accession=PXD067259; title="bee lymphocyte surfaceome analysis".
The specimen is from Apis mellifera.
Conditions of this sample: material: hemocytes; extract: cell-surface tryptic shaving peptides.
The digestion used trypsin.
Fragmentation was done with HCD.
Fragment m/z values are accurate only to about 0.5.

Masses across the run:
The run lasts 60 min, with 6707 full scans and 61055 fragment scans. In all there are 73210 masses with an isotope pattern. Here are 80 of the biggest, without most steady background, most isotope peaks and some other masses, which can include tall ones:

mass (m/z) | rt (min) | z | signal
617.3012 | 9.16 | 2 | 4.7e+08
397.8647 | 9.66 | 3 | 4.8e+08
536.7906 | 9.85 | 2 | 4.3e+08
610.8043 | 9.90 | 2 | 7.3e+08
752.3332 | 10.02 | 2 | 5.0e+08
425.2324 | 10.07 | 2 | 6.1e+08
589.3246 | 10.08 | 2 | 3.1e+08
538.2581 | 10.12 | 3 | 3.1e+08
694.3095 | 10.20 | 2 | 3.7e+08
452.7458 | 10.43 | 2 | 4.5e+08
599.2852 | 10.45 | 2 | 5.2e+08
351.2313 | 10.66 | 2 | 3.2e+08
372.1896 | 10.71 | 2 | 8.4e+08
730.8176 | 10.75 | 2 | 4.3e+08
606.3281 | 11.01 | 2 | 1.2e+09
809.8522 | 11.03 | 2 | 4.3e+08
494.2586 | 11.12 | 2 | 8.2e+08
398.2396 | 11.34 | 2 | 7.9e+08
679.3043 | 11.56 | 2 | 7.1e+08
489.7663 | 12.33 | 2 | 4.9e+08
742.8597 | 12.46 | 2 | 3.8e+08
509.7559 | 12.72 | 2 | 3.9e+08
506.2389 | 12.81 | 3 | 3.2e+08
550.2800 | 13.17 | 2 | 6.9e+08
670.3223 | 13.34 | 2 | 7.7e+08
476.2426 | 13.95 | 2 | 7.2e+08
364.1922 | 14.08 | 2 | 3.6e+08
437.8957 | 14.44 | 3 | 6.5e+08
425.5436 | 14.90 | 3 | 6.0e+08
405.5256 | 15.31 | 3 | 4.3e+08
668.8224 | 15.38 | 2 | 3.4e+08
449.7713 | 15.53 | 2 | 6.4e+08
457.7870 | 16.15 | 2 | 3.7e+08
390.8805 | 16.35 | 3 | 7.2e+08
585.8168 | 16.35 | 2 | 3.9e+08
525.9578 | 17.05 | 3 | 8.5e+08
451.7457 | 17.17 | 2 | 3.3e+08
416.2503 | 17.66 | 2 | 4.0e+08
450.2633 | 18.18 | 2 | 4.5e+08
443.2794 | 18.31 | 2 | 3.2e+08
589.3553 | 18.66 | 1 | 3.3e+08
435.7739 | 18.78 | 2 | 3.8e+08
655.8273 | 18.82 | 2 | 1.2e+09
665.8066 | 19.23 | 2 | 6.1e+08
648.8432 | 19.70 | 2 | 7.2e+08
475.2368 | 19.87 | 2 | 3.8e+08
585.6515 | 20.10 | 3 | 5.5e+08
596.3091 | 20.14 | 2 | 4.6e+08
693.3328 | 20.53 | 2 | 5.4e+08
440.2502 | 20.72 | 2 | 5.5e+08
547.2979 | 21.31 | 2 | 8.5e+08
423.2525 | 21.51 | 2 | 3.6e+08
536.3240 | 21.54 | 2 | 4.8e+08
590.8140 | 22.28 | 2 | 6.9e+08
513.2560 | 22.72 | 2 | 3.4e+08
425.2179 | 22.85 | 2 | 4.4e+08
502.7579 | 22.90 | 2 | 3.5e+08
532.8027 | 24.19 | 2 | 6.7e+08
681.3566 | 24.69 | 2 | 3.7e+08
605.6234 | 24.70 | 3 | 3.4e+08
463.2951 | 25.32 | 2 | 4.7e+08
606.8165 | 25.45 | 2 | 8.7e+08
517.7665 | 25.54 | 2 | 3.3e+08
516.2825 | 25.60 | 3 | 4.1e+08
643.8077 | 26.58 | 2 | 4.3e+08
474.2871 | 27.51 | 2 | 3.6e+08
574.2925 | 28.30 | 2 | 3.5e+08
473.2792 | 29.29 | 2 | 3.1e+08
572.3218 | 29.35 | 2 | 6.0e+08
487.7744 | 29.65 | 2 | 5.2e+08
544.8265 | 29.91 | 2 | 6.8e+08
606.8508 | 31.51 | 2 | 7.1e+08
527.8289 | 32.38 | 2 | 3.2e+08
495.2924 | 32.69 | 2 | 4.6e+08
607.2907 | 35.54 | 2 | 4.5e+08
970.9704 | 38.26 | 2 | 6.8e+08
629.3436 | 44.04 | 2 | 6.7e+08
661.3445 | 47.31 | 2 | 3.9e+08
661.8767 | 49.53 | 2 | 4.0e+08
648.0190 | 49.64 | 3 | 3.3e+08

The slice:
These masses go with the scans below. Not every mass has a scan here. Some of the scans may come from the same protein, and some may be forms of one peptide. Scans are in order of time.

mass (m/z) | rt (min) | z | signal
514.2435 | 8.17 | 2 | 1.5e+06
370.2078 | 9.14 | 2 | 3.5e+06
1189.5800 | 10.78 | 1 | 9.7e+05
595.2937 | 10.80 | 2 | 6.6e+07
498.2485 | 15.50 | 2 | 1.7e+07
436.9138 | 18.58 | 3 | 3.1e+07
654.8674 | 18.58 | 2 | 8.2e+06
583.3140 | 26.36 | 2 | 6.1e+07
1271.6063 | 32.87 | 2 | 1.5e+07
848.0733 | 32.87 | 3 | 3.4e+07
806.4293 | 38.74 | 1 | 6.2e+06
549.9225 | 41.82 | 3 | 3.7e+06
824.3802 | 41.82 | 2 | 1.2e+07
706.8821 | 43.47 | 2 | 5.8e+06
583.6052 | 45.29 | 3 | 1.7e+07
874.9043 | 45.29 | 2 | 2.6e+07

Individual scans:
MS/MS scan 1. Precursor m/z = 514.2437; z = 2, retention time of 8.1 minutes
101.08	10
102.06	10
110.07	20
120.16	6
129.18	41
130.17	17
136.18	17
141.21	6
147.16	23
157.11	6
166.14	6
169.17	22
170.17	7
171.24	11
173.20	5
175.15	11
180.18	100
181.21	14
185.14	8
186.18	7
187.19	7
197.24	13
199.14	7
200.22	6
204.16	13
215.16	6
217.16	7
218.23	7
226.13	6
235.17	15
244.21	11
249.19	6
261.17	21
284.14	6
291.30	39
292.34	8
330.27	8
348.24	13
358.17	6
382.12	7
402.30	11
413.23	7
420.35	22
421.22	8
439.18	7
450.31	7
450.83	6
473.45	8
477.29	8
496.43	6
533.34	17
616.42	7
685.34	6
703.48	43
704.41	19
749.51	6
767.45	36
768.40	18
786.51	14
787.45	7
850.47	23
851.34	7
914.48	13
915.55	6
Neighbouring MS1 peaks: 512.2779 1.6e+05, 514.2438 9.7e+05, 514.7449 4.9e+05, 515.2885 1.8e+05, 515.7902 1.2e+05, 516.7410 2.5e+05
Assigned peaks: 147.16 y1 +K | 204.16 y2 +G | 291.30 y3 +S | 420.35 y4 +E | 533.34 y5 +I | 767.45 y7 +SM[Oxidation] | 914.48 y8 +M[Oxidation] | 261.17 b2 +IM[Oxidation] | 348.24 b3 +S | 129.18 y1-H2O | 187.19 y2-NH3 | 402.30 y4-H2O | 749.51 y7-H2O | 244.21 b2-NH3 | 330.27 b3-H2O | 477.29 b4-H2O | 421.22 y4 iso1 | 768.40 y7 iso1 | 915.55 y8 iso1
Likeliest peptide: IM[Oxidation]SM[Oxidation]IESGK
Posterior probability: 0.99
From: Aldehyde dehydrogenase, mitochondrial (550687, A0A7M7R7A7)

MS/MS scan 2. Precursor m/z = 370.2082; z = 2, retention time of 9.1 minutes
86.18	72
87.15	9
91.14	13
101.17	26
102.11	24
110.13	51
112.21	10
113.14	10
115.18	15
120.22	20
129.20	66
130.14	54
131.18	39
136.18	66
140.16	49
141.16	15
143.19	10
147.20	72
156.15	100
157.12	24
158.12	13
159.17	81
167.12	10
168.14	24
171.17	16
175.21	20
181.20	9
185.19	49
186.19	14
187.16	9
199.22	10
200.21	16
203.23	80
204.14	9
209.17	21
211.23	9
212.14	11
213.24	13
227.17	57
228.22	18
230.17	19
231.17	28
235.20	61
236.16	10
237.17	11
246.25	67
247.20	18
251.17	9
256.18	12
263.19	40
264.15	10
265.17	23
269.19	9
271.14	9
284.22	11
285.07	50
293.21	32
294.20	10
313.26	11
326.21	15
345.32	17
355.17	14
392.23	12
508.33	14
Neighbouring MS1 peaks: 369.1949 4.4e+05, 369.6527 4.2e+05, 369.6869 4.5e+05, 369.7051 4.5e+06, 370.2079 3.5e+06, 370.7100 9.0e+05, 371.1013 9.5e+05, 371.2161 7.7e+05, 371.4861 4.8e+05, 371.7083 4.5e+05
Assigned peaks: 156.15 y1 +H | 227.17 y2 +A | 326.21 y3 +V | 159.17 b2 +TG | 230.17 b3 +A | 209.17 y2-H2O | 212.14 b3-H2O | 86.18 immonium L/I | 110.13 immonium H
Likeliest peptide: TGAALVAH
Posterior probability: 0.98
From: Aldehyde dehydrogenase, mitochondrial (550687, A0A7M7R7A7)

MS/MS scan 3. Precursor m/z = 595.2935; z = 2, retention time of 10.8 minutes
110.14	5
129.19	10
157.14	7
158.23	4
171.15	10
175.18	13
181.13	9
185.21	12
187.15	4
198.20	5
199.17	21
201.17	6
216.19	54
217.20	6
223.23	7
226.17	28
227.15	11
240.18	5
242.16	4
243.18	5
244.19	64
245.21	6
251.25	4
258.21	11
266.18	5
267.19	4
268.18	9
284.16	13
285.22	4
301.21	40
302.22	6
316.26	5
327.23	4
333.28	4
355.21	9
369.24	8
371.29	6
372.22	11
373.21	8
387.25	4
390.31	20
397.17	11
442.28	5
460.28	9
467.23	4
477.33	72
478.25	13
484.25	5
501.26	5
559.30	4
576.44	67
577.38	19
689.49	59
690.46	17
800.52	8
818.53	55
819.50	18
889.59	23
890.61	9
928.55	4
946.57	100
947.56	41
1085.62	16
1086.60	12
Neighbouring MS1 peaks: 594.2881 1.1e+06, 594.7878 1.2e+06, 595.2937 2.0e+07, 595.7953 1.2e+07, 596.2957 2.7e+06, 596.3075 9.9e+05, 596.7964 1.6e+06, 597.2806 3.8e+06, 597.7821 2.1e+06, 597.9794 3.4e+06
Assigned peaks: 175.18 y1 +R | 333.28 y3 +GT | 390.31 y4 +G | 477.33 y5 +S | 576.44 y6 +V | 689.49 y7 +L | 818.53 y8 +E | 889.59 y9 +A | 946.57 y10 +G | 244.19 b2 +NE | 301.21 b3 +G | 372.22 b4 +A | 501.26 b5 +E | 157.14 y1-H2O | 258.21 y2-H2O | 316.26 y3-NH3 | 460.28 y5-NH3 | 559.30 y6-NH3 | 928.55 y10-H2O | 226.17 b2-H2O | 284.16 b3-NH3 | 355.21 b4-NH3 | 484.25 b5-NH3 | 216.19 a2 | 478.25 y5 iso1 | 577.38 y6 iso1 | 690.46 y7 iso1 | 819.50 y8 iso1 | 890.61 y9 iso1 | 947.56 y10 iso1
Likeliest peptide: NEGAELVSGGTR
Posterior probability: 0.99
From: Aldehyde dehydrogenase, mitochondrial (550687, A0A7M7R7A7)

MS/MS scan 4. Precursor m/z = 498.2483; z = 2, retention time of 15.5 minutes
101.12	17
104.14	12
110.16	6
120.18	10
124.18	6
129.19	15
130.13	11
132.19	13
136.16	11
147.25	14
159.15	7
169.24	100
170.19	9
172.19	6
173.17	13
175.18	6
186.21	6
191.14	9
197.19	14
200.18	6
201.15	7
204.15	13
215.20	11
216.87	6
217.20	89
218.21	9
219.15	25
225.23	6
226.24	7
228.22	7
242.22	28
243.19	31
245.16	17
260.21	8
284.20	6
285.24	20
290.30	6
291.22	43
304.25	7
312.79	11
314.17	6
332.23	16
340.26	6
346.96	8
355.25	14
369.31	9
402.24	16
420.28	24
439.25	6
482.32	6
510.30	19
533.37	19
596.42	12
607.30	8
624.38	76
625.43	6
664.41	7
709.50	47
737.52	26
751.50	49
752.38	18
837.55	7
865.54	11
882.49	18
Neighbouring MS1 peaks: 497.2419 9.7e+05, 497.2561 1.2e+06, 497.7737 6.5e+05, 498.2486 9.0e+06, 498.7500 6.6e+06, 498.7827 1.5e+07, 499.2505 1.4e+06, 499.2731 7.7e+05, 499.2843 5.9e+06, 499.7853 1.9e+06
Against scan 1, this peptide measures about 31.99 Da lighter. Recurring here: that scan's y1, y2, y3, y4 and y5. Moved by the same mass: scan 1's y8 to 882.49.
Assigned peaks: 147.25 y1 +K | 204.15 y2 +G | 291.22 y3 +S | 420.28 y4 +E | 533.37 y5 +I | 664.41 y6 +M | 751.50 y7 +S | 882.49 y8 +M | 245.16 b2 +IM | 332.23 b3 +S | 129.19 y1-H2O | 186.21 y2-H2O | 402.24 y4-H2O | 314.17 b3-H2O | 217.20 a2 | 304.25 a3 | 104.14 immonium M | 752.38 y7 iso1
Likeliest peptide: IMSMIESGK
Posterior probability: 0.99
From: Aldehyde dehydrogenase, mitochondrial (550687, A0A7M7R7A7)

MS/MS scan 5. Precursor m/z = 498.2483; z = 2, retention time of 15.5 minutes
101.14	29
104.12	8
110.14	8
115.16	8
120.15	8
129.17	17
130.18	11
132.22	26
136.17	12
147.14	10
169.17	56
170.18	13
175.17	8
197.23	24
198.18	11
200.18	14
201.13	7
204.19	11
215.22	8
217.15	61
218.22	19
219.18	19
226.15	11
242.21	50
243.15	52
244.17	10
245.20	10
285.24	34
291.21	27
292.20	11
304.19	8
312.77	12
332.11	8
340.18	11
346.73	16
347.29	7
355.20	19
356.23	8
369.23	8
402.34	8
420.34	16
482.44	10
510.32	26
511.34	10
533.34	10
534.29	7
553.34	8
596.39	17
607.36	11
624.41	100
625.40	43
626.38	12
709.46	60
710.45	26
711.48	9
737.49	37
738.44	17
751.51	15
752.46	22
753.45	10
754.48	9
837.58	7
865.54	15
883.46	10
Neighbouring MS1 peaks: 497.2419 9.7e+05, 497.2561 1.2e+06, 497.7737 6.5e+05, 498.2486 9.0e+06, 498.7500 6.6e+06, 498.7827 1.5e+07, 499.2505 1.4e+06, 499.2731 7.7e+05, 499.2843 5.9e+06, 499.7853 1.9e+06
Same precursor as scan 4 and at about the same time. Recurring here: that scan's b3, y1, y2, y3, y4, y5 and y7.
Assigned peaks: 147.14 y1 +K | 204.19 y2 +G | 291.21 y3 +S | 420.34 y4 +E | 533.34 y5 +I | 751.51 y7 +SM | 332.11 b3 +IMS | 129.17 y1-H2O | 402.34 y4-H2O | 217.15 a2 | 304.19 a3 | 104.12 immonium M
Likeliest peptide: IMSMIESGK
Posterior probability: 0.90
From: Aldehyde dehydrogenase, mitochondrial (550687, A0A7M7R7A7)

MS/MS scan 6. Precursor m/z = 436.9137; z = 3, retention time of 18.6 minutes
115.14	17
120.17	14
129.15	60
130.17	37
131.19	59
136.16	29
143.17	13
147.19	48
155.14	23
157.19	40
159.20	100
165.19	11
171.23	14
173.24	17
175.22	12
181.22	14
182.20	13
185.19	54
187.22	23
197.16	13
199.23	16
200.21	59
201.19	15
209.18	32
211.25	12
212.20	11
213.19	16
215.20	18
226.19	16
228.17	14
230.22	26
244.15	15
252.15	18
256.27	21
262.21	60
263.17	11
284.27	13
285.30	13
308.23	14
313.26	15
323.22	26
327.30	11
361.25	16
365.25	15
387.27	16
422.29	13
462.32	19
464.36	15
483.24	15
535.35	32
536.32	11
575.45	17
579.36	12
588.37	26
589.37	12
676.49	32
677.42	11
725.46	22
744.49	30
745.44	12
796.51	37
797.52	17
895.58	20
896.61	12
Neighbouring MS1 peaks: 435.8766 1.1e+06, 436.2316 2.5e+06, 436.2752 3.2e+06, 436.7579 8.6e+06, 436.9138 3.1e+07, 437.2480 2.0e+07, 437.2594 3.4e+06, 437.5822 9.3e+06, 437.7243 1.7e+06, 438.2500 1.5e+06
Compared with scan 2, this peptide measures about 569.32 Da heavier. Recurring here: scan 2's b2 and b3. Shifted by that mass: scan 2's y1 to 725.46 (y6 here), y2 to 796.51 (y7 here), y3 to 895.58 (y8 here).
Assigned peaks: 147.19 y1 +K | 262.21 y2 +D | 361.25 y3 +V | 181.22 y3++ | 588.37 y5 +NL | 725.46 y6 +H | 796.51 y7 +A | 895.58 y8 +V | 159.20 b2 +TG | 230.22 b3 +A | 129.15 y1-H2O | 244.15 y2-H2O | 131.19 a2 | 589.37 y5 iso1 | 797.52 y7 iso1 | 896.61 y8 iso1
Likeliest peptide: TGAALVAHNLVDK
Posterior probability: 0.99
From: Aldehyde dehydrogenase, mitochondrial (550687, A0A7M7R7A7)

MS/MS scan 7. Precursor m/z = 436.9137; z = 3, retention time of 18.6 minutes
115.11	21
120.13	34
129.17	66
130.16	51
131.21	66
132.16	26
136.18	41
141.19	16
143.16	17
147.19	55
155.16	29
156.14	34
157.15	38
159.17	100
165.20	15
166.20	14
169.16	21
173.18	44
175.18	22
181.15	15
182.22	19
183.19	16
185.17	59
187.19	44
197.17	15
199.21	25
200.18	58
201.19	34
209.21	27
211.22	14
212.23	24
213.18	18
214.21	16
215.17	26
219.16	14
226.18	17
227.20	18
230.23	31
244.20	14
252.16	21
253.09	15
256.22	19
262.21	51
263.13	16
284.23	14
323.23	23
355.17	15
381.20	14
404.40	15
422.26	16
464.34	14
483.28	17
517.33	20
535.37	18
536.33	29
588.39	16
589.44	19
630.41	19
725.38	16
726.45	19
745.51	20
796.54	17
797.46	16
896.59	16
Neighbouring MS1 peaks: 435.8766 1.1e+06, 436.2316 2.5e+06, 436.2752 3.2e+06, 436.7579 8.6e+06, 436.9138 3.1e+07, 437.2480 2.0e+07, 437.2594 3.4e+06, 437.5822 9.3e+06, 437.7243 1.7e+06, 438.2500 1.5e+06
Same precursor as scan 6 and at about the same time. Recurring here: scan 6's b2, b3, y1, y2, y5, y6 and y7.
Assigned peaks: 147.19 y1 +K | 262.21 y2 +D | 588.39 y5 +NLV | 725.38 y6 +H | 796.54 y7 +A | 159.17 b2 +TG | 230.23 b3 +A | 129.17 y1-H2O | 244.20 y2-H2O | 141.19 b2-H2O | 212.23 b3-H2O | 131.21 a2
Likeliest peptide: TGAALVAHNLVDK
Posterior probability: 0.99
From: Aldehyde dehydrogenase, mitochondrial (550687, A0A7M7R7A7)

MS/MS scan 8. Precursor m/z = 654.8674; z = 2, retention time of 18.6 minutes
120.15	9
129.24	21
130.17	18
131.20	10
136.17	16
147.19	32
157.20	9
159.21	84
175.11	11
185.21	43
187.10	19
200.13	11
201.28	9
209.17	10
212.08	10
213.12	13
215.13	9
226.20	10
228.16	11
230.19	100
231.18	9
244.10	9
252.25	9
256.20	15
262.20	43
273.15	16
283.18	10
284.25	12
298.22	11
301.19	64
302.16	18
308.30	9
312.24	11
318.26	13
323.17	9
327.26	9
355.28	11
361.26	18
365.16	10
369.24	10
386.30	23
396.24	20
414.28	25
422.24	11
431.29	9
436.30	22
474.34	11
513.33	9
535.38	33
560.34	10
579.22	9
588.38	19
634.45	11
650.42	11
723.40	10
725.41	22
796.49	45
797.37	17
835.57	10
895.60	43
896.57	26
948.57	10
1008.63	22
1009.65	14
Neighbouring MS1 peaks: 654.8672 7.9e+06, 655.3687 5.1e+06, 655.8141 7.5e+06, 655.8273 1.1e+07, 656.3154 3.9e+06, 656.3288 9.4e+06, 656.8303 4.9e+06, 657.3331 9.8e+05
Same neutral mass as scan 6, at another charge and at about the same time. Shared peaks include that scan's b3, y1, y2, y3, y5, y6, y7 and y8.
Assigned peaks: 147.19 y1 +K | 262.20 y2 +D | 361.26 y3 +V | 474.34 y4 +L | 588.38 y5 +N | 725.41 y6 +H | 796.49 y7 +A | 895.60 y8 +V | 1008.63 y9 +L | 159.21 b2 +TG | 230.19 b3 +A | 301.19 b4 +A | 414.28 b5 +L | 513.33 b6 +V | 835.57 b9 +AHN | 948.57 b10 +L | 129.24 y1-H2O | 212.08 b3-H2O | 283.18 b4-H2O | 396.24 b5-H2O | 273.15 a4 | 386.30 a5 | 797.37 y7 iso1 | 896.57 y8 iso1 | 1009.65 y9 iso1
Likeliest peptide: TGAALVAHNLVDK
Posterior probability: 0.99
From: Aldehyde dehydrogenase, mitochondrial (550687, A0A7M7R7A7)

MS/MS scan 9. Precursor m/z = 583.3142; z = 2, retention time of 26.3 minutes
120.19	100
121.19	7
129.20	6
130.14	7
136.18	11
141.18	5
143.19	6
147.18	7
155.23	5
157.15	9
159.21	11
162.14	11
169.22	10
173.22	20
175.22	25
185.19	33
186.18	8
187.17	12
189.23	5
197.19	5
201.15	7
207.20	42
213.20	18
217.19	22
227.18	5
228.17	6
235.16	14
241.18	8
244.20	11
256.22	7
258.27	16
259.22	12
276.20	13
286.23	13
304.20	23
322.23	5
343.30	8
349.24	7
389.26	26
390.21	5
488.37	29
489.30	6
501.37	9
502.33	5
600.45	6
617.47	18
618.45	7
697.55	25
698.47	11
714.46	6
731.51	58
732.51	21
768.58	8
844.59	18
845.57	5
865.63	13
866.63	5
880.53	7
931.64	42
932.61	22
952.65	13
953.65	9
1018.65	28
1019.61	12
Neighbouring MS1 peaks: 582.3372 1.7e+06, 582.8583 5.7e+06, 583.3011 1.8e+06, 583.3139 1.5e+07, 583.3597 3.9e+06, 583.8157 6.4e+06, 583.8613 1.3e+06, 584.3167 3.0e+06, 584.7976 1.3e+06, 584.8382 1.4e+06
Assigned peaks: 175.22 y1 +R | 276.20 y2 +T | 389.26 y3 +I | 488.37 y4 +V | 617.47 y5 +E | 731.51 y6 +N | 844.59 y7 +L | 931.64 y8 +S | 1018.65 y9 +S | 235.16 b2 +FS | 322.23 b3 +S | 157.15 y1-H2O | 258.27 y2-H2O | 600.45 y5-NH3 | 714.46 y6-NH3 | 217.19 b2-H2O | 304.20 b3-H2O | 207.20 a2 | 390.21 y3 iso1 | 489.30 y4 iso1 | 618.45 y5 iso1 | 732.51 y6 iso1 | 845.57 y7 iso1 | 932.61 y8 iso1 | 1019.61 y9 iso1
Likeliest peptide: FSSLNEVITR
Posterior probability: 0.99
From: Aldehyde dehydrogenase, mitochondrial (550687, A0A7M7R7A7)

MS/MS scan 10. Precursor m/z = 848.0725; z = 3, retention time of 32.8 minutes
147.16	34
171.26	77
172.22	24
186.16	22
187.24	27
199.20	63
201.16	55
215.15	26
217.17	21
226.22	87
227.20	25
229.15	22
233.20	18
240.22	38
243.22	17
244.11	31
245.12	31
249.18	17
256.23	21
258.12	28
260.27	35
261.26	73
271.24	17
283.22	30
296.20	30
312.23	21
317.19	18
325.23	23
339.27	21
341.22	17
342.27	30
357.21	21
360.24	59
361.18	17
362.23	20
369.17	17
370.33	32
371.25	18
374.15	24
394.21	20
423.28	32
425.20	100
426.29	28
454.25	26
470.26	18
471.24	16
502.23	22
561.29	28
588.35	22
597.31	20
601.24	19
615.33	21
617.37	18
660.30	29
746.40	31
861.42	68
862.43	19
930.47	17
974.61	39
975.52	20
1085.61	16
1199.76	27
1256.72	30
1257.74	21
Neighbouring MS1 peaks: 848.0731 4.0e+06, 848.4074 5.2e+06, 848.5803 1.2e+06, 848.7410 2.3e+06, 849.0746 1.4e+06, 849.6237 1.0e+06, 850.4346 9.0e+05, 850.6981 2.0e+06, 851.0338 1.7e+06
Assigned peaks: 147.16 y1 +K | 261.26 y2 +N | 360.24 y3 +V | 617.37 y5 +EQ | 746.40 y6 +E | 861.42 y7 +D | 974.61 y8 +I | 1199.76 y10 +PQ | 1256.72 y11 +G | 199.20 b2 +VV | 256.23 b3 +G | 370.33 b4 +N | 930.47 b9 | 243.22 y2-H2O | 470.26 y4-H2O | 597.31 b6-NH3 | 171.26 a2 | 342.27 y3-H2O or a4 | 361.18 y3 iso1 | 862.43 y7 iso1 | 975.52 y8 iso1 | 1257.74 y11 iso1
Likeliest peptide: VVGNPFDSNVEQGPQIDEEQVNK
Posterior probability: 0.99
From: Aldehyde dehydrogenase, mitochondrial (550687, A0A7M7R7A7)

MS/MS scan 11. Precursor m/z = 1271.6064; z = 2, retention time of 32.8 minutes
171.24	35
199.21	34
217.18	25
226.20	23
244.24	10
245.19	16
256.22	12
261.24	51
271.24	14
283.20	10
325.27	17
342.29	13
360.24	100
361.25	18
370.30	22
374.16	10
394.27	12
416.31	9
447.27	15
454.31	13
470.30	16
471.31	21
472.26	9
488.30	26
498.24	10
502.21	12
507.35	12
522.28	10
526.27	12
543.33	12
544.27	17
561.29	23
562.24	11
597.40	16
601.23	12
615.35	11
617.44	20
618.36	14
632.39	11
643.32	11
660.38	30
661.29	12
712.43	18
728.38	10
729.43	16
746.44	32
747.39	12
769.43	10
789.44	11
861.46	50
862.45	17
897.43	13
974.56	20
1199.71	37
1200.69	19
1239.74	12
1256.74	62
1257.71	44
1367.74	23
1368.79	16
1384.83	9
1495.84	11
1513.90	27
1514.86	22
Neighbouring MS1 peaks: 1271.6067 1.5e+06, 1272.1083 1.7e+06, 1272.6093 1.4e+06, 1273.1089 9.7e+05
The same neutral mass as scan 10, at another charge and at about the same time. Recurring here: that scan's y2, y3, y5, y6, y7, y8, y10 and y11.
Assigned peaks: 261.24 y2 +NK | 360.24 y3 +V | 488.30 y4 +Q | 617.44 y5 +E | 746.44 y6 +E | 861.46 y7 +D | 974.56 y8 +I | 1199.71 y10 +PQ | 1256.74 y11 +G | 1384.83 y12 +Q | 1513.90 y13 +E | 199.21 b2 +VV | 256.22 b3 +G | 370.30 b4 +N | 729.43 b7 +PFD | 244.24 y2-NH3 | 470.30 y4-H2O | 471.31 y4-NH3 | 728.38 y6-H2O | 1367.74 y12-NH3 | 597.40 b6-NH3 | 712.43 b7-NH3 | 171.24 a2 | 342.29 a4 or y3-H2O | 361.25 y3 iso1 | 747.39 y6 iso1 | 862.45 y7 iso1 | 1200.69 y10 iso1 | 1257.71 y11 iso1 | 1368.79 y12-NH3 iso1 | 1514.86 y13 iso1
Likeliest peptide: VVGNPFDSNVEQGPQIDEEQVNK
Posterior probability: 0.99
From: Aldehyde dehydrogenase, mitochondrial (550687, A0A7M7R7A7)

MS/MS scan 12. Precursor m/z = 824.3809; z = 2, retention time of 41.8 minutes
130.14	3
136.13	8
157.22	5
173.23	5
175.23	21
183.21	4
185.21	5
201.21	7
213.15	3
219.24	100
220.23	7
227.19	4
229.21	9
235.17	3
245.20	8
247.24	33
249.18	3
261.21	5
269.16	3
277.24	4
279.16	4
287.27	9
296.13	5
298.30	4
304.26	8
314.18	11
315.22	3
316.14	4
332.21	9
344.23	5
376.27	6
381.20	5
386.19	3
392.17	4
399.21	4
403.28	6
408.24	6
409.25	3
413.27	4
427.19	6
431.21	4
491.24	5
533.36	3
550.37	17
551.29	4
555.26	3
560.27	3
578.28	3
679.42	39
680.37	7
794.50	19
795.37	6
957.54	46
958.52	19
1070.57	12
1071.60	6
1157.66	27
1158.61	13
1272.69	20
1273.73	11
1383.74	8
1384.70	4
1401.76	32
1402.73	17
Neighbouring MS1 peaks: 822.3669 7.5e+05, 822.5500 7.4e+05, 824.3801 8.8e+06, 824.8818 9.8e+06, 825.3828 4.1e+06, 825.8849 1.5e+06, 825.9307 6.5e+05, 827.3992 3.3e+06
Assigned peaks: 175.23 y1 +R | 304.26 y2 +E | 403.28 y3 +V | 550.37 y4 +F | 679.42 y5 +E | 794.50 y6 +D | 957.54 y7 +Y | 1070.57 y8 +I | 1157.66 y9 +S | 1272.69 y10 +D | 1401.76 y11 +E | 247.24 b2 +FV | 376.27 b3 +E | 491.24 b4 +D | 578.28 b5 +S | 157.22 y1-H2O | 287.27 y2-NH3 | 533.36 y4-NH3 | 1383.74 y11-H2O | 229.21 b2-H2O | 560.27 b5-H2O | 219.24 a2 | 136.13 immonium Y | 551.29 y4 iso1 | 680.37 y5 iso1 | 795.37 y6 iso1 | 958.52 y7 iso1 | 1071.60 y8 iso1 | 1158.61 y9 iso1 | 1273.73 y10 iso1 | 1402.73 y11 iso1
Likeliest peptide: FVEDSIYDEFVER
Posterior probability: 0.99
From: Aldehyde dehydrogenase, mitochondrial (550687, A0A7M7R7A7)

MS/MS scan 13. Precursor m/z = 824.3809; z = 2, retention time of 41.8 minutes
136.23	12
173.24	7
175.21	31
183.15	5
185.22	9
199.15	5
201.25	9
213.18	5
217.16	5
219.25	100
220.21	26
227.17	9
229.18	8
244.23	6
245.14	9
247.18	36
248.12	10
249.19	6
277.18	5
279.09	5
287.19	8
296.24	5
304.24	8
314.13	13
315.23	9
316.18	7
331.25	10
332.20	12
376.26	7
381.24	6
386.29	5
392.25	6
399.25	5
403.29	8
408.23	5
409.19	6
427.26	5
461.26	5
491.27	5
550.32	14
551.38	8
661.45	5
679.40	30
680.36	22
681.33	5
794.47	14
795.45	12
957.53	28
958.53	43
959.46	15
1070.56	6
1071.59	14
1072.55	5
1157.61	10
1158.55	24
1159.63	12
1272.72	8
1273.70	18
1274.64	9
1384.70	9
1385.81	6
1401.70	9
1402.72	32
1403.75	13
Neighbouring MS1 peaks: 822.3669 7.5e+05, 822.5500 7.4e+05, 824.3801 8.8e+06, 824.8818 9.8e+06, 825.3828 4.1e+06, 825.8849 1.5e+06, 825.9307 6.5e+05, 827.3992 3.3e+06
Same precursor as scan 12 and at about the same time. The peaks in common include that scan's y3, y4, y5, y6, y7, y9, y10 and y11.
Assigned peaks: 175.21 y1 +R | 304.24 y2 +E | 403.29 y3 +V | 550.32 y4 +F | 679.40 y5 +E | 794.47 y6 +D | 957.53 y7 +Y | 1157.61 y9 +SI | 1272.72 y10 +D | 1401.70 y11 +E | 247.18 b2 +FV | 376.26 b3 +E | 491.27 b4 +D | 287.19 y2-NH3 | 386.29 y3-NH3 | 661.45 y5-H2O | 1384.70 y11-NH3 | 229.18 b2-H2O | 219.25 a2 | 136.23 immonium Y | 1385.81 y11-NH3 iso1
Likeliest peptide: FVEDSIYDEFVER
Posterior probability: 0.99
From: Aldehyde dehydrogenase, mitochondrial (550687, A0A7M7R7A7)

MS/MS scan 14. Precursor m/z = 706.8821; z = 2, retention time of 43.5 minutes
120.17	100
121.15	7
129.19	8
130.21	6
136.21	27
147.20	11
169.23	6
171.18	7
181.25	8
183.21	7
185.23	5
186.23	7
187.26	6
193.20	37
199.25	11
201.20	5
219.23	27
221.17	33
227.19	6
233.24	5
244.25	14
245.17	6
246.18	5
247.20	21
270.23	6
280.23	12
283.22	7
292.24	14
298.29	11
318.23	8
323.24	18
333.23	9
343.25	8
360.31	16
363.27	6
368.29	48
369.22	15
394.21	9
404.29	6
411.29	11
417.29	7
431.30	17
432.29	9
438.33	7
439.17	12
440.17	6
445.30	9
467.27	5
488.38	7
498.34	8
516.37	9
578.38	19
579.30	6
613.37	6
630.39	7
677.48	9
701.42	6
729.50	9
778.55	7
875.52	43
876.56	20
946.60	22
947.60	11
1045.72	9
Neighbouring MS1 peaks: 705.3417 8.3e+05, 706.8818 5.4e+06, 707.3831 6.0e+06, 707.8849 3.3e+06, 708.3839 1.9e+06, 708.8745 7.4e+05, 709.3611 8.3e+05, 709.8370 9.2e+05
Assigned peaks: 147.20 y1 +K | 360.31 y3 +NV | 431.30 y4 +A | 578.38 y5 +F | 677.48 y6 +V | 778.55 y7 +T | 875.52 y8 +P | 438.33 y8++ | 946.60 y9 +A | 1045.72 y10 +V | 221.17 b2 +GY | 368.29 b3 +F | 467.27 b4 +V | 129.19 y1-H2O | 343.25 y3-NH3 | 193.20 a2 | 120.17 immonium F | 136.21 immonium Y | 369.22 b3 iso1 | 579.30 y5 iso1 | 876.56 y8 iso1 | 947.60 y9 iso1
Likeliest peptide: GYFVAPTVFANVK
Posterior probability: 0.99
From: Aldehyde dehydrogenase, mitochondrial (550687, A0A7M7R7A7)

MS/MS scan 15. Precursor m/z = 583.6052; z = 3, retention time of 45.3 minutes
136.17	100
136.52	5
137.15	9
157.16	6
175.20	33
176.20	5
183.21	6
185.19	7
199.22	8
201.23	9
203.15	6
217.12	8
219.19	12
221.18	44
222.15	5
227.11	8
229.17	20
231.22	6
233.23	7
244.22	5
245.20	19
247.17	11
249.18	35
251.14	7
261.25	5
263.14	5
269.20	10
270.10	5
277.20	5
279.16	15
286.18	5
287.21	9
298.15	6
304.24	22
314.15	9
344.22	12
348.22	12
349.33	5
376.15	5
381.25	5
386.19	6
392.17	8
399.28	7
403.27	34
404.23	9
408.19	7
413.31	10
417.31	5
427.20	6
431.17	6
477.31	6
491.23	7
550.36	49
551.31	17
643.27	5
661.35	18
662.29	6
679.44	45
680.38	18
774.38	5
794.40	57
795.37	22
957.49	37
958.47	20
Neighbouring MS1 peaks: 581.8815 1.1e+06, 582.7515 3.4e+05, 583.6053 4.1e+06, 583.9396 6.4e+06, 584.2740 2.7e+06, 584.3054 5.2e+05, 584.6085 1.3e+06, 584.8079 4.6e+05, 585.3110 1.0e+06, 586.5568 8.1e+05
Compared with scan 12, this peptide measures about 101.05 Da heavier. Recurring here: that scan's y1, y2, y3, y4, y5, y6 and y7. Shifted by that mass: that scan's b2 to 348.22 (b3 here), b3 to 477.31 (b4 here).
Assigned peaks: 175.20 y1 +R | 304.24 y2 +E | 403.27 y3 +V | 550.36 y4 +F | 679.44 y5 +E | 794.40 y6 +D | 957.49 y7 +Y | 249.18 b2 +TF | 348.22 b3 +V | 477.31 b4 +E | 157.16 y1-H2O | 286.18 y2-H2O | 287.21 y2-NH3 | 231.22 b2-H2O | 774.38 b7-H2O | 221.18 a2 | 661.35 b6-H2O or y5-H2O | 136.17 immonium Y | 404.23 y3 iso1 | 551.31 y4 iso1 | 680.38 y5 iso1 | 795.37 y6 iso1 | 958.47 y7 iso1
Likeliest peptide: TFVEDSIYDEFVER
Posterior probability: 0.99
From: Aldehyde dehydrogenase, mitochondrial (550687, A0A7M7R7A7)

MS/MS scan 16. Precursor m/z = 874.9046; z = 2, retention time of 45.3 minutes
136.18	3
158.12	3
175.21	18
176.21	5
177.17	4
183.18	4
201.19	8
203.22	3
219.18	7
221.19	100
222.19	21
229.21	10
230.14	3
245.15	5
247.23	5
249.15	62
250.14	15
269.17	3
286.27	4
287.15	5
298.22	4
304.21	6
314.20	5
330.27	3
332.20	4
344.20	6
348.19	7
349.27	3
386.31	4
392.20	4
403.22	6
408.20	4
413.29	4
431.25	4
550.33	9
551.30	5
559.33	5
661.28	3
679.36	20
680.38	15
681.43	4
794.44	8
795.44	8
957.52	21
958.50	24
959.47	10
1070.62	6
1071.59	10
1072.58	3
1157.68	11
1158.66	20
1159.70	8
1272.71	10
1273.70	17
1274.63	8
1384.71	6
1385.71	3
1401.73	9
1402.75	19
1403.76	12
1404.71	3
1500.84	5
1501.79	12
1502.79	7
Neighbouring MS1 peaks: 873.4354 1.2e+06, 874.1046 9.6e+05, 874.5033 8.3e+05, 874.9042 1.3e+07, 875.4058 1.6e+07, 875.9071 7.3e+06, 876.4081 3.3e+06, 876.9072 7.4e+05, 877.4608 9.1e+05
Same neutral mass as scan 15, at another charge and at about the same time. The peaks in common include scan 15's b2, b3, y1, y2, y3, y4, y6 and y7.
Assigned peaks: 175.21 y1 +R | 304.21 y2 +E | 403.22 y3 +V | 550.33 y4 +F | 794.44 y6 +DE | 957.52 y7 +Y | 1157.68 y9 +SI | 1272.71 y10 +D | 1401.73 y11 +E | 1500.84 y12 +V | 249.15 b2 +TF | 348.19 b3 +V | 158.12 y1-NH3 | 286.27 y2-H2O | 287.15 y2-NH3 | 386.31 y3-NH3 | 1384.71 y11-NH3 | 330.27 b3-H2O | 661.28 b6-H2O | 221.19 a2 | 679.36 b6 or y5 | 136.18 immonium Y | 1385.71 y11-NH3 iso1
Likeliest peptide: TFVEDSIYDEFVER
Posterior probability: 0.99
From: Aldehyde dehydrogenase, mitochondrial (550687, A0A7M7R7A7)

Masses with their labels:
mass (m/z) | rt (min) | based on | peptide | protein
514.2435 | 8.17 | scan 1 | IM[Oxidation]SM[Oxidation]IESGK | Aldehyde dehydrogenase, mitochondrial (A0A7M7R7A7)
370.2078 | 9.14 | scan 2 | TGAALVAH | Aldehyde dehydrogenase, mitochondrial (A0A7M7R7A7)
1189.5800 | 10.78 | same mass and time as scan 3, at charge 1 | NEGAELVSGGTR | Aldehyde dehydrogenase, mitochondrial (A0A7M7R7A7)
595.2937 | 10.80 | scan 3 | NEGAELVSGGTR | Aldehyde dehydrogenase, mitochondrial (A0A7M7R7A7)
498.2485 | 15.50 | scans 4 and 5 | IMSMIESGK | Aldehyde dehydrogenase, mitochondrial (A0A7M7R7A7)
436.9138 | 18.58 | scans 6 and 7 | TGAALVAHNLVDK | Aldehyde dehydrogenase, mitochondrial (A0A7M7R7A7)
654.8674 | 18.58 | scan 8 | TGAALVAHNLVDK | Aldehyde dehydrogenase, mitochondrial (A0A7M7R7A7)
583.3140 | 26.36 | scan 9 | FSSLNEVITR | Aldehyde dehydrogenase, mitochondrial (A0A7M7R7A7)
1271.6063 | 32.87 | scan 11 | VVGNPFDSNVEQGPQIDEEQVNK | Aldehyde dehydrogenase, mitochondrial (A0A7M7R7A7)
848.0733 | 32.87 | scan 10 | VVGNPFDSNVEQGPQIDEEQVNK | Aldehyde dehydrogenase, mitochondrial (A0A7M7R7A7)
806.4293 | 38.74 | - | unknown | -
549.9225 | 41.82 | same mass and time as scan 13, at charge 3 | FVEDSIYDEFVER | Aldehyde dehydrogenase, mitochondrial (A0A7M7R7A7)
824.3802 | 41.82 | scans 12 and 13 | FVEDSIYDEFVER | Aldehyde dehydrogenase, mitochondrial (A0A7M7R7A7)
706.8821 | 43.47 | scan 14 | GYFVAPTVFANVK | Aldehyde dehydrogenase, mitochondrial (A0A7M7R7A7)
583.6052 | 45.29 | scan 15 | TFVEDSIYDEFVER | Aldehyde dehydrogenase, mitochondrial (A0A7M7R7A7)
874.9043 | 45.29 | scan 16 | TFVEDSIYDEFVER | Aldehyde dehydrogenase, mitochondrial (A0A7M7R7A7)

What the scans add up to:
- Scans 1, 2, 3, 4, 5, 6, 7, 8, 9, 10, 11, 12, 13, 14, 15 and 16: 9 peptides of Aldehyde dehydrogenase, mitochondrial (550687, A0A7M7R7A7). These scans cover residues 238-250, 318-331, 340-383, 388-400 and 420-429 of its 510 residues.